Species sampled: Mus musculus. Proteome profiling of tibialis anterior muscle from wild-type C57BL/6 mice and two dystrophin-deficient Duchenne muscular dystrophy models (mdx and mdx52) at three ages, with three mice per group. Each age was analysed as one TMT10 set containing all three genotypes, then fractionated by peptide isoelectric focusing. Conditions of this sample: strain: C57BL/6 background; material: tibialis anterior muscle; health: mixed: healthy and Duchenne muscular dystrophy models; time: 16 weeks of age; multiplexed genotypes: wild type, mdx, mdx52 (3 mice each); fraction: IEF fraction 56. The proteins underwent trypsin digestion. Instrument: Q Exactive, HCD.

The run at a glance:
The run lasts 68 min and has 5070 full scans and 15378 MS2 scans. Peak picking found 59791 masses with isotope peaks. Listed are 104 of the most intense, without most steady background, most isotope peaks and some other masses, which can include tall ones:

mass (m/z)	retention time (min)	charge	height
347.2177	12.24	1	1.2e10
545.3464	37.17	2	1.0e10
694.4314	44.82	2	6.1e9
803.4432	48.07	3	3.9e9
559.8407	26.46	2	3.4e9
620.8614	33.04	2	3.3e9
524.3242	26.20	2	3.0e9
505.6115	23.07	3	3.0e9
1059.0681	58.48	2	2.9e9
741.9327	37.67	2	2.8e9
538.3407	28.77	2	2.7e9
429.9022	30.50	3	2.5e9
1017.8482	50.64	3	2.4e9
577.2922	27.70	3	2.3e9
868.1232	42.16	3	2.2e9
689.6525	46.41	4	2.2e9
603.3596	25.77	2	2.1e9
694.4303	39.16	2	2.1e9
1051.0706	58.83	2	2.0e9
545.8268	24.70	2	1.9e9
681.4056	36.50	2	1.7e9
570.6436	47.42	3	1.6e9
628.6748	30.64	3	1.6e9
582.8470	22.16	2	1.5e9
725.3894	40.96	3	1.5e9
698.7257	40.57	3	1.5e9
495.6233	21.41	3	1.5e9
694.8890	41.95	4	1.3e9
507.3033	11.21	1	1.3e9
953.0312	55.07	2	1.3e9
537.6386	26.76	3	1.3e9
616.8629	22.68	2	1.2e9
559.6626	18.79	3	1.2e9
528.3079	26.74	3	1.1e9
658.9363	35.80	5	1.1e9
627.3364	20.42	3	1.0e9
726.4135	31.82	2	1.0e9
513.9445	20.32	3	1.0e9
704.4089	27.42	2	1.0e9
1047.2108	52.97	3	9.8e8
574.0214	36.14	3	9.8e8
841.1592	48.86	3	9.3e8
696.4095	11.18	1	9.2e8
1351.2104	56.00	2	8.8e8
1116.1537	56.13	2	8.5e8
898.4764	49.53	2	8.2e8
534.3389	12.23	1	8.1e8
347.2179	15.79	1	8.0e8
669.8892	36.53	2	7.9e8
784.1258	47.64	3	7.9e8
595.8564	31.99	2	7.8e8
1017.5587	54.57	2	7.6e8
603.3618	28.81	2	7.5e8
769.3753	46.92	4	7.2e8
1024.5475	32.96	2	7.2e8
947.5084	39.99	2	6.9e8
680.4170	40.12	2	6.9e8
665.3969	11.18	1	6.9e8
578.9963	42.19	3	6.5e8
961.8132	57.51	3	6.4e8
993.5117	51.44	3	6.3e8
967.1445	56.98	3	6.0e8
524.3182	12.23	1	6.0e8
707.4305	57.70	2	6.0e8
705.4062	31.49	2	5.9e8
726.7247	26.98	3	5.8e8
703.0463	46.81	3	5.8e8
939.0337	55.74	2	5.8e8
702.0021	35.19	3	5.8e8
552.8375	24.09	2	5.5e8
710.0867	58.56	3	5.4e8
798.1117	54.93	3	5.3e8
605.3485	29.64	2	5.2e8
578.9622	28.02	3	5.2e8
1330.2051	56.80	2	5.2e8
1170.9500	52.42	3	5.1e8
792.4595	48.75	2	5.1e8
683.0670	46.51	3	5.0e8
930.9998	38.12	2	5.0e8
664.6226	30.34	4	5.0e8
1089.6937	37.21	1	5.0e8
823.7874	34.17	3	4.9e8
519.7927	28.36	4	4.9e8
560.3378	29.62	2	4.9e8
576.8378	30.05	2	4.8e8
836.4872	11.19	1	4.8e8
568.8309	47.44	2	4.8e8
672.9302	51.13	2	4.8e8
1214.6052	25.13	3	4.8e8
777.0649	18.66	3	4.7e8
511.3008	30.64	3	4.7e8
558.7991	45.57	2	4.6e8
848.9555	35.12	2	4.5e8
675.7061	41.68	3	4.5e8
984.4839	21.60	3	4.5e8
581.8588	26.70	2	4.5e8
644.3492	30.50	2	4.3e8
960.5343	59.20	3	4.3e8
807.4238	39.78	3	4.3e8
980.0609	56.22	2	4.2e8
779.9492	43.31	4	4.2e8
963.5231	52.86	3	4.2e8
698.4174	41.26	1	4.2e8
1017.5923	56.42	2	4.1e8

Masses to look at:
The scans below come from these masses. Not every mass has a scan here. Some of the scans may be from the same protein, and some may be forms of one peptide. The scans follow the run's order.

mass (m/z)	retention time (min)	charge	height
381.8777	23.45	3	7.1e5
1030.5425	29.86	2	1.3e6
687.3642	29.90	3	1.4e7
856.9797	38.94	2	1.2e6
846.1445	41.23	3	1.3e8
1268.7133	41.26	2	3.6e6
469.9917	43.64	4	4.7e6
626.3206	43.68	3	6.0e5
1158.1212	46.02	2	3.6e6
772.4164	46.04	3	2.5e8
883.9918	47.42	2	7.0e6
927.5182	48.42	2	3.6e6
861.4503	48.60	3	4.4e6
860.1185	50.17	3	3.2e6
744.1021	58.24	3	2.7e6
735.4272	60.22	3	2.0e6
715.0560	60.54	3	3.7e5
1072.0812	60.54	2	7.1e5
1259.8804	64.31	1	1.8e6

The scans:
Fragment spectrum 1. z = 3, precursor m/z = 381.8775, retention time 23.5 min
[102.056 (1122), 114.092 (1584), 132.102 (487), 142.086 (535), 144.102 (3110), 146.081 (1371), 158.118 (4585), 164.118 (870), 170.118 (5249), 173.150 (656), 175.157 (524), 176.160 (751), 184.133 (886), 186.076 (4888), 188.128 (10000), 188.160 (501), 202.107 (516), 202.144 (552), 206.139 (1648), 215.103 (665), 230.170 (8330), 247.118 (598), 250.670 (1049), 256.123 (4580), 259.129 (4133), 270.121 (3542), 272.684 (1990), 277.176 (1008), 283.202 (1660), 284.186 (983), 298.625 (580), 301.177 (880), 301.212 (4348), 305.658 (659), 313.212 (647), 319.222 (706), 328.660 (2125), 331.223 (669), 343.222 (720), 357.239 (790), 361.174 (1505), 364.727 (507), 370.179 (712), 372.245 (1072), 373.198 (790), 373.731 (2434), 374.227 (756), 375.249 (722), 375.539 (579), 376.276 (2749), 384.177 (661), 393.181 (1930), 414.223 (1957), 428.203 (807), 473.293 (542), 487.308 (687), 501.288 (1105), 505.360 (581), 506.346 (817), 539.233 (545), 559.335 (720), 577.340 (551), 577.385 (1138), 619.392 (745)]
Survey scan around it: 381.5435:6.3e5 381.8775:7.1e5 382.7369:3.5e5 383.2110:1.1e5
Assignment: no confident match

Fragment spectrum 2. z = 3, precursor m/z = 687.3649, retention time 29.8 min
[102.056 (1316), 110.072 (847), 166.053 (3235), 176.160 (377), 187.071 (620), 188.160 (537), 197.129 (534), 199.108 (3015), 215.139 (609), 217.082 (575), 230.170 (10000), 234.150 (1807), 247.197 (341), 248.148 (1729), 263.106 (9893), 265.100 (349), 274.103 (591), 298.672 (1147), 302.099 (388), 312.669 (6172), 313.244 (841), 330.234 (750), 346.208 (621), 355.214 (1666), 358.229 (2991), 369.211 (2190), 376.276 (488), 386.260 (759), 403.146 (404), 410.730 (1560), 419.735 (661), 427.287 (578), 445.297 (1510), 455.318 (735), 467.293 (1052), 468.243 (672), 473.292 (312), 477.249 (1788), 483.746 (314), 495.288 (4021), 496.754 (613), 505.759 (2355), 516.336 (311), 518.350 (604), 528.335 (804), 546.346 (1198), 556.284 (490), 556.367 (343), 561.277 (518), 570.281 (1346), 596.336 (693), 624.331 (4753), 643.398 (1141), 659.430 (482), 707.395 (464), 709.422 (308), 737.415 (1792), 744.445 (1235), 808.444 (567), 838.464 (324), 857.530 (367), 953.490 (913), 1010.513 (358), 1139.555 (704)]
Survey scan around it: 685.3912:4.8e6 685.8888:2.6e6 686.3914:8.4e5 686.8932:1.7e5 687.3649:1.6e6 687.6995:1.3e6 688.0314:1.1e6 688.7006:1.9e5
Assignment: (+229.16)-QHEITDGEITSK(+229.16)PM(+15.99)
Estimated confidence: very strong, 98%
Interpreted peaks: [(166.053, "y1 +M(+15.99)"), (263.106, "y2 +P"), (707.395, "y4 +SK(+229.16)"), (808.444, "y5 +T"), (358.229, "b1 +(+229.16)-Q"), (495.288, "b2 +H"), (248.148, "b2 2+"), (624.331, "b3 +E"), (312.669, "b3 2+"), (737.415, "b4 +I"), (369.211, "b4 2+"), (838.464, "b5 +T"), (419.735, "b5 2+"), (953.490, "b6 +D"), (477.249, "b6 2+"), (1010.513, "b7 +G"), (505.759, "b7 2+"), (1139.555, "b8 +E"), (570.281, "b8 2+"), (199.108, "y2-CH4SO"), (556.367, "y3-CH4SO"), (643.398, "y4-CH4SO"), (744.445, "y5-CH4SO"), (857.530, "y6-CH4SO"), (410.730, "b5-H2O 2+"), (468.243, "b6-H2O 2+"), (496.754, "b7-H2O 2+"), (561.277, "b8-H2O 2+"), (330.234, "a1"), (467.293, "a2"), (596.336, "a3"), (709.422, "a4"), (187.071, "internal-GE"), (197.129, "internal-IT-H2O"), (215.139, "internal-IT"), (217.082, "internal-TD"), (274.103, "internal-TDG"), (302.099, "internal-DGE"), (403.146, "internal-TDGE"), (427.287, "internal-SK(+229.16)-H2O"), (445.297, "internal-SK(+229.16)"), (455.318, "internal-K(+229.16)P"), (528.335, "internal-TSK(+229.16)-H2O"), (546.346, "internal-TSK(+229.16)"), (659.430, "internal-ITSK(+229.16)"), (102.056, "imm. E"), (110.072, "imm. H"), (230.170, "cleaved tag")]

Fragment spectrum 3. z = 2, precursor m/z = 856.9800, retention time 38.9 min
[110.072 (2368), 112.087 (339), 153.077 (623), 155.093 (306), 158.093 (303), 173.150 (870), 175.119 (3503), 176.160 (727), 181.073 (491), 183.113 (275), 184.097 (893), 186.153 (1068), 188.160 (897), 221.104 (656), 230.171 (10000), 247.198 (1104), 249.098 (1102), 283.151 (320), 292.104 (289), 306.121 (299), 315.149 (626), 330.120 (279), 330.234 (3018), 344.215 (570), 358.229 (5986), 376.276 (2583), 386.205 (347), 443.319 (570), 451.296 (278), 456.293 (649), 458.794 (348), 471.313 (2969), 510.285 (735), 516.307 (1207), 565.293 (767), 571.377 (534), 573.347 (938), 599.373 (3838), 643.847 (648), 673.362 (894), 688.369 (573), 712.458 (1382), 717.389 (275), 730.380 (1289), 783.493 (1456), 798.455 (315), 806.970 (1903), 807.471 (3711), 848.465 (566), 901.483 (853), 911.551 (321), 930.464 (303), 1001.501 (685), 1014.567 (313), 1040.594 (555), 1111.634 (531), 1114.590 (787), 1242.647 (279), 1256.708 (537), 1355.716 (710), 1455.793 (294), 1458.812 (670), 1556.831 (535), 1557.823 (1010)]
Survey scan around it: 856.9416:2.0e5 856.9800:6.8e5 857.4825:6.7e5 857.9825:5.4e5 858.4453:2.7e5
Assignment: (+229.16)-QLQLAQEAAQK(+100.02)R
Estimated confidence: strong, 90%
Interpreted peaks: [(175.119, "y1 +R"), (673.362, "y5"), (930.464, "y7 +QE"), (1001.501, "y8 +A"), (1114.590, "y9 +L"), (1242.647, "y10 +Q"), (358.229, "b1 +(+229.16)-Q"), (471.313, "b2 +L"), (599.373, "b3 +Q"), (712.458, "b4 +L"), (783.493, "b5 +A"), (911.551, "b6 +Q"), (1040.594, "b7 +E"), (1111.634, "b8 +A"), (158.093, "y1-NH3"), (386.205, "y2-NH3"), (330.234, "a1"), (443.319, "a2"), (571.377, "a3"), (848.465, "precursor-NH3 2+"), (112.087, "imm. R-NH3"), (230.171, "cleaved tag")]

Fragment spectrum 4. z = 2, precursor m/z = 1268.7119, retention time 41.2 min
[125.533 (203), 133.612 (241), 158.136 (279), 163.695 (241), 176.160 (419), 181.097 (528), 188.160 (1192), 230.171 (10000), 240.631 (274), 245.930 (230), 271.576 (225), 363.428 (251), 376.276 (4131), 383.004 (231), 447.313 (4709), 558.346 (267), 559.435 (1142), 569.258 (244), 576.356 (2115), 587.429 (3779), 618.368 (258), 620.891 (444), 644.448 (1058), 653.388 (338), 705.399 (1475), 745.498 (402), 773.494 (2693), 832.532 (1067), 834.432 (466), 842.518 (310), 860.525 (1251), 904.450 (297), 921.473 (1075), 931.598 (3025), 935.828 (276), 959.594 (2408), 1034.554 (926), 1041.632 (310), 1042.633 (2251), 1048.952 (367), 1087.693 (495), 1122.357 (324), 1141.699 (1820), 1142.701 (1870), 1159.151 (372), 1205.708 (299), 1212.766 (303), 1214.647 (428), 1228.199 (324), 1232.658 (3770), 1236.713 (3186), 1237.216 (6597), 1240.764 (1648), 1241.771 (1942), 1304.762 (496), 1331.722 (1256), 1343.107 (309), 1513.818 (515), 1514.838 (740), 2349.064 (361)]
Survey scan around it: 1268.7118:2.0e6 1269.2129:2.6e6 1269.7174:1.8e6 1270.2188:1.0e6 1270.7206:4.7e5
Assignment: (+229.16)-K(+229.16)GESVM(+15.99)VVPTLSEEEAK(+229.16)
Estimated confidence: very strong, 99%
Interpreted peaks: [(376.276, "y1 +K(+229.16)"), (447.313, "y2 +A"), (576.356, "y3 +E"), (705.399, "y4 +E"), (921.473, "y6 +SE"), (1034.554, "y7 +L"), (1232.658, "y9 +PT"), (1331.722, "y10 +V"), (587.429, "b1 +(+229.16)-K(+229.16)"), (644.448, "b2 +G"), (773.494, "b3 +E"), (860.525, "b4 +S"), (959.594, "b5 +V"), (1205.708, "b7 +M(+15.99)V"), (1304.762, "b8 +V"), (558.346, "y3-H2O"), (904.450, "y6-NH3"), (1214.647, "y9-H2O"), (842.518, "b4-H2O"), (1042.633, "b6-CH4SO"), (1141.699, "b7-CH4SO"), (1240.764, "b8-CH4SO"), (559.435, "a1"), (745.498, "a3"), (832.532, "a4"), (931.598, "a5"), (1236.713, "precursor-CH4SO 2+"), (230.171, "cleaved tag"), (1142.701, "b7-CH4SO isotope"), (1237.216, "precursor-CH4SO 2+ isotope"), (1241.771, "b8-CH4SO isotope")]

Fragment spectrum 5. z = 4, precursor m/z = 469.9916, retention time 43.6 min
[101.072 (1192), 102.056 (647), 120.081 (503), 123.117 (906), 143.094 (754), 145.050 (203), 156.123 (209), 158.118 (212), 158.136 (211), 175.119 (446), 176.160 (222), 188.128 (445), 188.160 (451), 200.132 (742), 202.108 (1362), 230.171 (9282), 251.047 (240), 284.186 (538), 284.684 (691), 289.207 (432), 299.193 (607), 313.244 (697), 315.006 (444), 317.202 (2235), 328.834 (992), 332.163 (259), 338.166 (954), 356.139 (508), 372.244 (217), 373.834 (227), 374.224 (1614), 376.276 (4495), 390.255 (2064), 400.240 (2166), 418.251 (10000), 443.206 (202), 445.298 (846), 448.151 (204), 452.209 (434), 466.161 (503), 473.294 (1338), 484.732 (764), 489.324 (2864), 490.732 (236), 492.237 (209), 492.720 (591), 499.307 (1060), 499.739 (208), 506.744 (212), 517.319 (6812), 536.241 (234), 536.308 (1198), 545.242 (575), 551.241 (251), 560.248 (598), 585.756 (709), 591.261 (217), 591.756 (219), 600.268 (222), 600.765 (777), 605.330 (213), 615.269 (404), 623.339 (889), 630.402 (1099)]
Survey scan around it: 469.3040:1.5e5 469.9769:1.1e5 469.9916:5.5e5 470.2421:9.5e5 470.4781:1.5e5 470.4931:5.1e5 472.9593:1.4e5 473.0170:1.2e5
Assignment: (+229.16)-STVLQSELESC(+57.02)K(+229.16) plus a calcium ion in place of two protons (+37.947 Da), site not determined
Estimated confidence: strong, 90%
Interpreted peaks: [(376.276, "y1 +K(+229.16)"), (536.308, "y2 +C(+57.02)"), (623.339, "y3 +S"), (452.209, "y5 2+ +LE(+37.95)"), (560.248, "y7 2+ +SE"), (317.202, "b1 +(+229.16)-S"), (418.251, "b2 +T"), (517.319, "b3 +V"), (630.402, "b4 +L"), (605.330, "y3-H2O"), (443.206, "y5-H2O 2+"), (551.241, "y7-H2O 2+"), (615.269, "y8-H2O 2+"), (400.240, "b2-H2O"), (499.307, "b3-H2O"), (289.207, "a1"), (390.255, "a2"), (489.324, "a3"), (101.072, "imm. Q"), (102.056, "imm. E"), (230.171, "cleaved tag")]

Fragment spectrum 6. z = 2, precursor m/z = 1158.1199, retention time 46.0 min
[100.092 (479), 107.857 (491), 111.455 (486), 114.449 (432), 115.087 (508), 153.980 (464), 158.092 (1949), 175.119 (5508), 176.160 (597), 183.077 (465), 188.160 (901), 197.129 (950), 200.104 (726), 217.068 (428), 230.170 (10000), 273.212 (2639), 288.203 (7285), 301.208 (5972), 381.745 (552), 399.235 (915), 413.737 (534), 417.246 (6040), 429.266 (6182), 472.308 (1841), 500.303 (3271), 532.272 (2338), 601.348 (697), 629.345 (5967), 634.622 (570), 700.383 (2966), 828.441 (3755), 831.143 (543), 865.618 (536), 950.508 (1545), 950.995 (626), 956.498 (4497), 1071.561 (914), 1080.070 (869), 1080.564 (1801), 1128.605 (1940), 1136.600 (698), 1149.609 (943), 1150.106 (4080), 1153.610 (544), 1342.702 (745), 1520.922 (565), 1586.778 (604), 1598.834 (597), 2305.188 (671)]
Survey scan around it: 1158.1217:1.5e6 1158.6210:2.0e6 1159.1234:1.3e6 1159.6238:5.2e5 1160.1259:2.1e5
Assignment: (+229.16)-AQAEAQQPVFNTLRDELR
Estimated confidence: very strong, 99%
Interpreted peaks: [(175.119, "y1 +R"), (288.203, "y2 +L"), (417.246, "y3 +E"), (532.272, "y4 +D"), (301.208, "b1 +(+229.16)-A"), (429.266, "b2 +Q"), (500.303, "b3 +A"), (629.345, "b4 +E"), (700.383, "b5 +A"), (828.441, "b6 +Q"), (956.498, "b7 +Q"), (158.092, "y1-NH3"), (399.235, "y3-H2O"), (1342.702, "y11-NH3"), (1598.834, "y13-NH3"), (273.212, "a1"), (472.308, "a3"), (601.348, "a4"), (1149.609, "precursor-NH3 2+"), (197.129, "internal-PV"), (200.104, "internal-QA"), (230.170, "cleaved tag")]

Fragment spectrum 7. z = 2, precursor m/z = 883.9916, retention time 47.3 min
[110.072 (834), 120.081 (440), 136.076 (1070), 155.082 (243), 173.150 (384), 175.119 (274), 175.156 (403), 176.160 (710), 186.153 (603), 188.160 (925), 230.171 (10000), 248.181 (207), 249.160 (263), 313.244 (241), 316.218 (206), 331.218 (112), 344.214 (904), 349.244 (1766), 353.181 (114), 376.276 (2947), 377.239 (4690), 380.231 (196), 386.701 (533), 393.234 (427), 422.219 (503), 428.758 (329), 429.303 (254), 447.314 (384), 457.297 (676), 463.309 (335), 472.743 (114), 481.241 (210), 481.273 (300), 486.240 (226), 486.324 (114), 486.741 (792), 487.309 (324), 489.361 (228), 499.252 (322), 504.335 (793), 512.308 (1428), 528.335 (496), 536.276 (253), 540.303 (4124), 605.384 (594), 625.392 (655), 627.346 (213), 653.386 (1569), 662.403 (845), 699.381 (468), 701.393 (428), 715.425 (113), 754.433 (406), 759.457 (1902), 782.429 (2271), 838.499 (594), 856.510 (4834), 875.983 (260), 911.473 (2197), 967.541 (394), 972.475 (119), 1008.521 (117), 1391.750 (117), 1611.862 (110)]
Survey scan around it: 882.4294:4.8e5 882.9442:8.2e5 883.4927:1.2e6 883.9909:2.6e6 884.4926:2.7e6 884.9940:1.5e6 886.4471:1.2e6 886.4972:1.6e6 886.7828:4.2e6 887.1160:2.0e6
Assignment: (+229.16)-FYIEEPPGTQK(+229.16)
Estimated confidence: very strong, 99%
Interpreted peaks: [(376.276, "y1 +K(+229.16)"), (504.335, "y2 +Q"), (605.384, "y3 +T"), (662.403, "y4 +G"), (759.457, "y5 +P"), (380.231, "y5 2+"), (856.510, "y6 +P"), (428.758, "y6 2+"), (377.239, "b1 +(+229.16)-F"), (540.303, "b2 +Y"), (653.386, "b3 +I"), (782.429, "b4 +E"), (911.473, "b5 +E"), (1008.521, "b6 +P"), (486.324, "y2-H2O"), (487.309, "y2-NH3"), (838.499, "y6-H2O"), (967.541, "y7-H2O"), (349.244, "a1"), (512.308, "a2"), (625.392, "a3"), (754.433, "a4"), (155.082, "internal-PG"), (353.181, "internal-PPGT"), (481.241, "internal-PPGTQ"), (120.081, "imm. F"), (136.076, "imm. Y"), (230.171, "cleaved tag")]

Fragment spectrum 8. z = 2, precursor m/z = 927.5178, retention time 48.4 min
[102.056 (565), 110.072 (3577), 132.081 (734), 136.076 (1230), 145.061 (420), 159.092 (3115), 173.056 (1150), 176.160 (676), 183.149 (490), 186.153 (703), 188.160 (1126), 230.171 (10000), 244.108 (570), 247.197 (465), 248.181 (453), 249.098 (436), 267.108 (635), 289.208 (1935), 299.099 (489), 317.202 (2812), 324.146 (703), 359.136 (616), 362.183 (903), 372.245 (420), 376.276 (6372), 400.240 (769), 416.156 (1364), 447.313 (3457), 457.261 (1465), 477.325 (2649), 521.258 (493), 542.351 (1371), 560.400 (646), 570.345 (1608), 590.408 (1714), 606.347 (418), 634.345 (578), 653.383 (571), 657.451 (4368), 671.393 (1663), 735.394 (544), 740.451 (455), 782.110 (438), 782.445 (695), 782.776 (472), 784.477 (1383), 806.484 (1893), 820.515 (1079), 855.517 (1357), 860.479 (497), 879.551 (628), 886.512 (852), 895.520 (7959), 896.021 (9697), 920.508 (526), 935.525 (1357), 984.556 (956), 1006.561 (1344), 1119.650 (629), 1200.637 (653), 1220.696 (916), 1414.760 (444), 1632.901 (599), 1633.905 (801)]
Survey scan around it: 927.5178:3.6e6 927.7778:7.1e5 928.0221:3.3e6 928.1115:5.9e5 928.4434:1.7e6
Assignment: (+229.16)-SM(+15.99)GLTLAESELTK(+229.16)
Estimated confidence: very strong, 99%
Interpreted peaks: [(376.276, "y1 +K(+229.16)"), (477.325, "y2 +T"), (590.408, "y3 +L"), (806.484, "y5 +SE"), (935.525, "y6 +E"), (1006.561, "y7 +A"), (1119.650, "y8 +L"), (1220.696, "y9 +T"), (317.202, "b1 +(+229.16)-S"), (521.258, "b3 +M(+15.99)G"), (634.345, "b4 +L"), (735.394, "b5 +T"), (400.240, "b2-CH4SO"), (457.261, "b3-CH4SO"), (570.345, "b4-CH4SO"), (671.393, "b5-CH4SO"), (784.477, "b6-CH4SO"), (855.517, "b7-CH4SO"), (984.556, "b8-CH4SO"), (1200.637, "b10-CH4SO"), (1414.760, "b12-CH4SO"), (289.208, "a1"), (606.347, "a4"), (895.520, "precursor-CH4SO 2+"), (102.056, "imm. E"), (230.171, "cleaved tag"), (896.021, "precursor-CH4SO 2+ isotope")]

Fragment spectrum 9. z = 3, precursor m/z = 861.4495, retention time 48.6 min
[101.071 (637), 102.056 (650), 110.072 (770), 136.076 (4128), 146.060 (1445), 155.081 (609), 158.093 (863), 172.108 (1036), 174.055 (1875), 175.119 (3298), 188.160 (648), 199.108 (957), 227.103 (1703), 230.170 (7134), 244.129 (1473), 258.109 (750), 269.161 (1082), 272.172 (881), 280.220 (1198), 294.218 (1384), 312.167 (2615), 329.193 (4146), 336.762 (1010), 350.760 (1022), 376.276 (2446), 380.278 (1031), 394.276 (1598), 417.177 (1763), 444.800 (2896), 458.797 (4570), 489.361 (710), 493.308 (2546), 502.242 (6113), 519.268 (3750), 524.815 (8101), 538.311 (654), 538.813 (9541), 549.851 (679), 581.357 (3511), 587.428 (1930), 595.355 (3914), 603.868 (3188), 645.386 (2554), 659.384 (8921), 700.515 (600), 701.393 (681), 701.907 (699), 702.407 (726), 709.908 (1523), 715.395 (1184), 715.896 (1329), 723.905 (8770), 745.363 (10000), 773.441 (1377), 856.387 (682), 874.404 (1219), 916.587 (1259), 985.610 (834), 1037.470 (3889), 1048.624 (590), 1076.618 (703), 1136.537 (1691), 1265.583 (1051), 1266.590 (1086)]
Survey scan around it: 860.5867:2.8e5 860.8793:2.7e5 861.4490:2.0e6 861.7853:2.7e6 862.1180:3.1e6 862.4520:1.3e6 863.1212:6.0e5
Assignment: (+229.16)-K(+229.16)LSEC(+57.02)LQEVYEPEW(+3.99)PGR
Estimated confidence: strong, 90%
Interpreted peaks: [(175.119, "y1 +R"), (329.193, "y3 +PG"), (519.268, "y4 +W(+3.99)"), (745.363, "y6 +PE"), (874.404, "y7 +E"), (1037.470, "y8 +Y"), (1136.537, "y9 +V"), (1265.583, "y10 +E"), (587.428, "b1 +(+229.16)-K(+229.16)"), (294.218, "b1 2+"), (700.515, "b2 +L"), (350.760, "b2 2+"), (394.276, "b3 2+ +S"), (916.587, "b4 +E"), (458.797, "b4 2+"), (1076.618, "b5 +C(+57.02)"), (538.813, "b5 2+"), (595.355, "b6 2+ +L"), (659.384, "b7 2+ +Q"), (723.905, "b8 2+ +E"), (773.441, "b9 2+ +V"), (158.093, "y1-NH3"), (312.167, "y3-NH3"), (502.242, "y4-NH3"), (715.395, "b8-NH3 2+"), (1048.624, "a5"), (155.081, "internal-PG"), (199.108, "internal-EP-CO"), (227.103, "internal-EP"), (258.109, "internal-QE"), (417.177, "internal-PEW(+3.99)"), (101.071, "imm. Q"), (102.056, "imm. E"), (136.076, "imm. Y"), (230.170, "cleaved tag"), (715.896, "b8-NH3 2+ isotope"), (1266.590, "y10 isotope")]

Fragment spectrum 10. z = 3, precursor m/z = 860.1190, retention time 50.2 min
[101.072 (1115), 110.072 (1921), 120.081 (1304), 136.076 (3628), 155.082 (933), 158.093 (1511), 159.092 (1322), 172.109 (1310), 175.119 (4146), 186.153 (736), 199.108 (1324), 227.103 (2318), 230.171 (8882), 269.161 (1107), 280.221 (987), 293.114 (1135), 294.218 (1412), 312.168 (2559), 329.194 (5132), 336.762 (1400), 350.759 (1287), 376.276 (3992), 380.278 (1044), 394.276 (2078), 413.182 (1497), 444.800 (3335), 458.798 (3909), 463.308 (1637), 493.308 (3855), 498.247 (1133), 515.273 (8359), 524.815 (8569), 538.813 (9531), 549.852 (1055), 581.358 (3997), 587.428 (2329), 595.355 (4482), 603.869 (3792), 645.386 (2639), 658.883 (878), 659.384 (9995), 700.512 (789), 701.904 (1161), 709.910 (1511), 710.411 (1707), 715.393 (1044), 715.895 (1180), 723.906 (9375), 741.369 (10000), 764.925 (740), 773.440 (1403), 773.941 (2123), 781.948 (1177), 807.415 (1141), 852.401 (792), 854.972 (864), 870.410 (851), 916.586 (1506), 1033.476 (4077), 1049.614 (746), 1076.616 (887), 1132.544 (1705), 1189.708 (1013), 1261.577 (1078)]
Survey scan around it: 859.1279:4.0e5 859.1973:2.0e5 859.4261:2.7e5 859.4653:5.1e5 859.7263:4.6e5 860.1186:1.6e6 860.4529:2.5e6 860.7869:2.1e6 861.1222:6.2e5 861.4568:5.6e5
Against scan 9, the neutral mass is about 3.99 Da lighter. The peaks in common include scan 9's b5, b5 2+, b6 2+, b7 2+, b8 2+, b9 2+, y1 and y3. Shifted by that mass: scan 9's y4 to 515.273, y6 to 741.369, y7 to 870.410, y8 to 1033.476, y9 to 1132.544.
Assignment: (+229.16)-K(+229.16)LSEC(+57.02)LQEVYEPEWPGR
Estimated confidence: very strong, 99%
Interpreted peaks: [(175.119, "y1 +R"), (329.194, "y3 +PG"), (515.273, "y4 +W"), (741.369, "y6 +PE"), (870.410, "y7 +E"), (1033.476, "y8 +Y"), (1132.544, "y9 +V"), (1261.577, "y10 +E"), (587.428, "b1 +(+229.16)-K(+229.16)"), (294.218, "b1 2+"), (700.512, "b2 +L"), (350.759, "b2 2+"), (394.276, "b3 2+ +S"), (916.586, "b4 +E"), (458.798, "b4 2+"), (1076.616, "b5 +C(+57.02)"), (538.813, "b5 2+"), (1189.708, "b6 +L"), (595.355, "b6 2+"), (659.384, "b7 2+ +Q"), (723.906, "b8 2+ +E"), (773.440, "b9 2+ +V"), (854.972, "b10 2+ +Y"), (158.093, "y1-NH3"), (312.168, "y3-NH3"), (498.247, "y4-NH3"), (852.401, "y7-H2O"), (715.393, "b8-NH3 2+"), (764.925, "b9-NH3 2+"), (155.082, "internal-PG"), (199.108, "internal-EP-CO"), (227.103, "internal-EP"), (293.114, "internal-YE"), (413.182, "internal-PEW"), (101.072, "imm. Q"), (136.076, "imm. Y"), (159.092, "imm. W"), (230.171, "cleaved tag"), (715.895, "b8-NH3 2+ isotope"), (773.941, "b9 2+ isotope")]

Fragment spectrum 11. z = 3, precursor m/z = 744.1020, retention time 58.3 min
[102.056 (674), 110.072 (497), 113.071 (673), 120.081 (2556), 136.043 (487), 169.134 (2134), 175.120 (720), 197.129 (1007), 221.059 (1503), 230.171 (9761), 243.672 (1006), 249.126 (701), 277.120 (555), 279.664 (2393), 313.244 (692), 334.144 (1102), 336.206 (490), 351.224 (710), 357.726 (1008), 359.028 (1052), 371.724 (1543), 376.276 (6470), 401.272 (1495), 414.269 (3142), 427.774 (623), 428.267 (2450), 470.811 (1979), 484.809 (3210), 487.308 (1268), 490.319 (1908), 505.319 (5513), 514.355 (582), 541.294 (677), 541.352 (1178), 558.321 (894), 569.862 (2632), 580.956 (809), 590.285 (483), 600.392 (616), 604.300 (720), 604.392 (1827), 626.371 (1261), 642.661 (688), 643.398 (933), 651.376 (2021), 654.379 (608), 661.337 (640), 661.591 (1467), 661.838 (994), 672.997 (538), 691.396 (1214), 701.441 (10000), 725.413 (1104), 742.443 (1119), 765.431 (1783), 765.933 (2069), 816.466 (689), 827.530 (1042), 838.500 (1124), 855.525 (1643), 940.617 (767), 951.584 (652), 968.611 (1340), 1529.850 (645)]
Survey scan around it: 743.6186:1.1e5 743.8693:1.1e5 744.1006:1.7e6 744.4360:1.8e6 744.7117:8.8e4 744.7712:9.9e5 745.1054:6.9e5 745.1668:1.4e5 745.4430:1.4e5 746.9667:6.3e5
Assignment: (+229.16)-GRDLAILLGM(+31.99)LDPVEK(+229.16)
Estimated confidence: strong, 90%
Interpreted peaks: [(376.276, "y1 +K(+229.16)"), (505.319, "y2 +E"), (604.392, "y3 +V"), (701.441, "y4 +P"), (351.224, "y4 2+"), (816.466, "y5 +D"), (558.321, "b3 +(+229.16)-GRD"), (279.664, "b3 2+"), (336.206, "b4 2+ +L"), (742.443, "b5 +A"), (371.724, "b5 2+"), (855.525, "b6 +I"), (428.267, "b6 2+"), (968.611, "b7 +L"), (484.809, "b7 2+"), (541.352, "b8 2+ +L"), (569.862, "b9 2+ +G"), (651.376, "b10 2+ +M(+31.99)"), (1529.850, "b12 +LD"), (765.431, "b12 2+"), (487.308, "y2-H2O"), (541.294, "b3-NH3"), (654.379, "b4-NH3"), (725.413, "b5-NH3"), (838.500, "b6-NH3"), (951.584, "b7-NH3"), (827.530, "a6"), (940.617, "a7"), (169.134, "internal-PV-CO"), (197.129, "internal-PV"), (221.059, "internal-GM(+31.99)"), (249.126, "internal-M(+31.99)L-CO"), (277.120, "internal-M(+31.99)L"), (334.144, "internal-LGM(+31.99)"), (102.056, "imm. E"), (230.171, "cleaved tag"), (765.933, "b12 2+ isotope")]

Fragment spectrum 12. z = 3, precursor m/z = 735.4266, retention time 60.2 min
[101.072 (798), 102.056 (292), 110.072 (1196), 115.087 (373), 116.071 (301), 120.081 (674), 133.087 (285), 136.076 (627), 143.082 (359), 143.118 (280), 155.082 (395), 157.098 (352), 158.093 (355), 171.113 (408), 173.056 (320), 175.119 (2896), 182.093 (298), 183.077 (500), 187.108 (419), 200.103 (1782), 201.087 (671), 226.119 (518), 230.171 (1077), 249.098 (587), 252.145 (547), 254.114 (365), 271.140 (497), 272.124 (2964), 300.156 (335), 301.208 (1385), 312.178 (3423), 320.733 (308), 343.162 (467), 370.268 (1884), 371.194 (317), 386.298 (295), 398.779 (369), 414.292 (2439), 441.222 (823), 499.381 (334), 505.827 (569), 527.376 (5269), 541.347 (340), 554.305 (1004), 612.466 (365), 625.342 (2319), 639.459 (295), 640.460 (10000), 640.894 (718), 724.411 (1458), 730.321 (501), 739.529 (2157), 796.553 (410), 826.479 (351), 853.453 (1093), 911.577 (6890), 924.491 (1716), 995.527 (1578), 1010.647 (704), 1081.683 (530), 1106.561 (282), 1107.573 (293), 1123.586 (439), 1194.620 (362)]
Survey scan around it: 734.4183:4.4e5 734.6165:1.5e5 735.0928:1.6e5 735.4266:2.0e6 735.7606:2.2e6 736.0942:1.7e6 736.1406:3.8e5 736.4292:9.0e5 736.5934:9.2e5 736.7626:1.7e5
Assignment: (+229.16)-ALLLVGDVAQAAEVAIEHR
Estimated confidence: very strong, 99%
Interpreted peaks: [(175.119, "y1 +R"), (312.178, "y2 +H"), (441.222, "y3 +E"), (554.305, "y4 +I"), (625.342, "y5 +A"), (724.411, "y6 +V"), (853.453, "y7 +E"), (924.491, "y8 +A"), (995.527, "y9 +A"), (1123.586, "y10 +Q"), (1194.620, "y11 +A"), (301.208, "b1 +(+229.16)-A"), (414.292, "b2 +L"), (527.376, "b3 +L"), (640.460, "b4 +L"), (739.529, "b5 +V"), (796.553, "b6 +G"), (911.577, "b7 +D"), (1010.647, "b8 +V"), (1081.683, "b9 +A"), (158.093, "y1-NH3"), (1106.561, "y10-NH3"), (386.298, "a2"), (499.381, "a3"), (612.466, "a4"), (115.087, "internal-AA-CO"), (143.082, "internal-AA"), (143.118, "internal-VA-CO"), (157.098, "internal-VG"), (171.113, "internal-VA"), (173.056, "internal-GD"), (183.077, "internal-AE-H2O"), (200.103, "internal-AQ"), (201.087, "internal-AE"), (271.140, "internal-AQA"), (272.124, "internal-VGD"), (300.156, "internal-AEV"), (343.162, "internal-GDVA"), (371.194, "internal-VGDV"), (101.072, "imm. Q"), (102.056, "imm. E"), (110.072, "imm. H"), (230.171, "cleaved tag"), (1107.573, "y10-NH3 isotope")]

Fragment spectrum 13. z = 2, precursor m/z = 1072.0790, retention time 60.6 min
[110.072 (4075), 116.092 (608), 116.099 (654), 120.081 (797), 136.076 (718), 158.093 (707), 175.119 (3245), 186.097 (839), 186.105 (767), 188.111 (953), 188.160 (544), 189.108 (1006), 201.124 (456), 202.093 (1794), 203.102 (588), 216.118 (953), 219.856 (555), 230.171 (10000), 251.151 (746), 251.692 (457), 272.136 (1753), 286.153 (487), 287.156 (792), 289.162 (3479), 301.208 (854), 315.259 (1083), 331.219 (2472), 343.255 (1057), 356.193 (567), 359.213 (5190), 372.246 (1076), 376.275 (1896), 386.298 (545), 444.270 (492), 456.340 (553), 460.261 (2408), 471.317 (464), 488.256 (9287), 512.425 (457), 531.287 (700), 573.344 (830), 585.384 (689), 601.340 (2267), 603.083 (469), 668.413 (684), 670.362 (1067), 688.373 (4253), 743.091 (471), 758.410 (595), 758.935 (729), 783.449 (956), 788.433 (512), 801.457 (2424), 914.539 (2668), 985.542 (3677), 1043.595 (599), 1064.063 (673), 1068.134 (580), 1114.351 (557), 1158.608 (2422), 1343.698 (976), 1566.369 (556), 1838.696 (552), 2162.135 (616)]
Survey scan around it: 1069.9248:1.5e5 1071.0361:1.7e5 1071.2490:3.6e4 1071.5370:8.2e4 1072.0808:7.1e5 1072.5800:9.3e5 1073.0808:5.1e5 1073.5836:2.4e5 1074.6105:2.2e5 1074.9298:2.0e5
Assignment: (+229.16)-EEISLLEDLNQVIENR
Estimated confidence: very strong, 99%
Interpreted peaks: [(175.119, "y1 +R"), (289.162, "y2 +N"), (531.287, "y4 +IE"), (758.410, "y6 +QV"), (985.542, "y8 +LN"), (359.213, "b1 +(+229.16)-E"), (488.256, "b2 +E"), (601.340, "b3 +I"), (688.373, "b4 +S"), (801.457, "b5 +L"), (914.539, "b6 +L"), (1158.608, "b8 +ED"), (158.093, "y1-NH3"), (272.136, "y2-NH3"), (670.362, "b4-H2O"), (783.449, "b5-H2O"), (331.219, "a1"), (460.261, "a2"), (573.344, "a3"), (201.124, "internal-IS"), (356.193, "internal-LNQ"), (230.171, "cleaved tag")]

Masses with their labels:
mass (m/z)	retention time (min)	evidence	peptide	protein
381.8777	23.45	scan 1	no label	-
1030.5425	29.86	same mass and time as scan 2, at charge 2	(+229.16)-QHEITDGEITSK(+229.16)PM(+15.99)	Srl (or a close relative)
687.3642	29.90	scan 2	(+229.16)-QHEITDGEITSK(+229.16)PM(+15.99)	Srl (or a close relative)
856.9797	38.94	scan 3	(+229.16)-QLQLAQEAAQK(+100.02)R	Plec
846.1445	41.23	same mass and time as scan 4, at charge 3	(+229.16)-K(+229.16)GESVM(+15.99)VVPTLSEEEAK(+229.16)	Prdx6
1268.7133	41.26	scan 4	(+229.16)-K(+229.16)GESVM(+15.99)VVPTLSEEEAK(+229.16)	Prdx6
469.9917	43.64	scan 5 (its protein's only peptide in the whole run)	(+229.16)-STVLQSELESC(+57.02)K(+229.16) + a calcium ion in place of two protons (+37.947 Da) (site open)	Rabggta (rests on one peptide)
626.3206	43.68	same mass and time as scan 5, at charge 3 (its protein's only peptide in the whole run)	(+229.16)-STVLQSELESC(+57.02)K(+229.16) with a calcium ion in place of two protons (+37.947 Da) (unlocalised)	Rabggta (rests on one peptide)
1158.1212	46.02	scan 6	(+229.16)-AQAEAQQPVFNTLRDELR	Plec
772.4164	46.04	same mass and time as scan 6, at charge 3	(+229.16)-AQAEAQQPVFNTLRDELR	Plec
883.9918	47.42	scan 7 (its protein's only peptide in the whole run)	(+229.16)-FYIEEPPGTQK(+229.16)	Xrn1 (rests on one peptide)
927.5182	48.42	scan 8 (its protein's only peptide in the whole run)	(+229.16)-SM(+15.99)GLTLAESELTK(+229.16)	Arhgef12 (rests on one peptide)
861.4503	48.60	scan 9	(+229.16)-K(+229.16)LSEC(+57.02)LQEVYEPEW(+3.99)PGR	Bin1
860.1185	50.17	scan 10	(+229.16)-K(+229.16)LSEC(+57.02)LQEVYEPEWPGR	Bin1
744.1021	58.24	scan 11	(+229.16)-GRDLAILLGM(+31.99)LDPVEK(+229.16)	Prdx6
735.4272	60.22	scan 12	(+229.16)-ALLLVGDVAQAAEVAIEHR	Vps16
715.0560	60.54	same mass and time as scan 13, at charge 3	(+229.16)-EEISLLEDLNQVIENR	Srl (or a close relative)
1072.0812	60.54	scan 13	(+229.16)-EEISLLEDLNQVIENR	Srl (or a close relative)
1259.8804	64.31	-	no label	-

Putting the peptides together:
- Scans 2 and 13: 2 peptides of Isoform 2 of Sarcalumenin (Srl, Q7TQ48-1). These scans cover residues 519-532 and 747-762 of its 910 residues. Each could also come from a close relative.
- Scans 3 and 6: 2 peptides of Plectin (Plec, Q9QXS1). These scans cover residues 1282-1299 and 2180-2191 of its 4691 residues.
- Scans 4 and 11: 2 peptides of Peroxiredoxin-6 (Prdx6, O08709). These scans cover residues 107-122 and 183-199 of its 224 residues.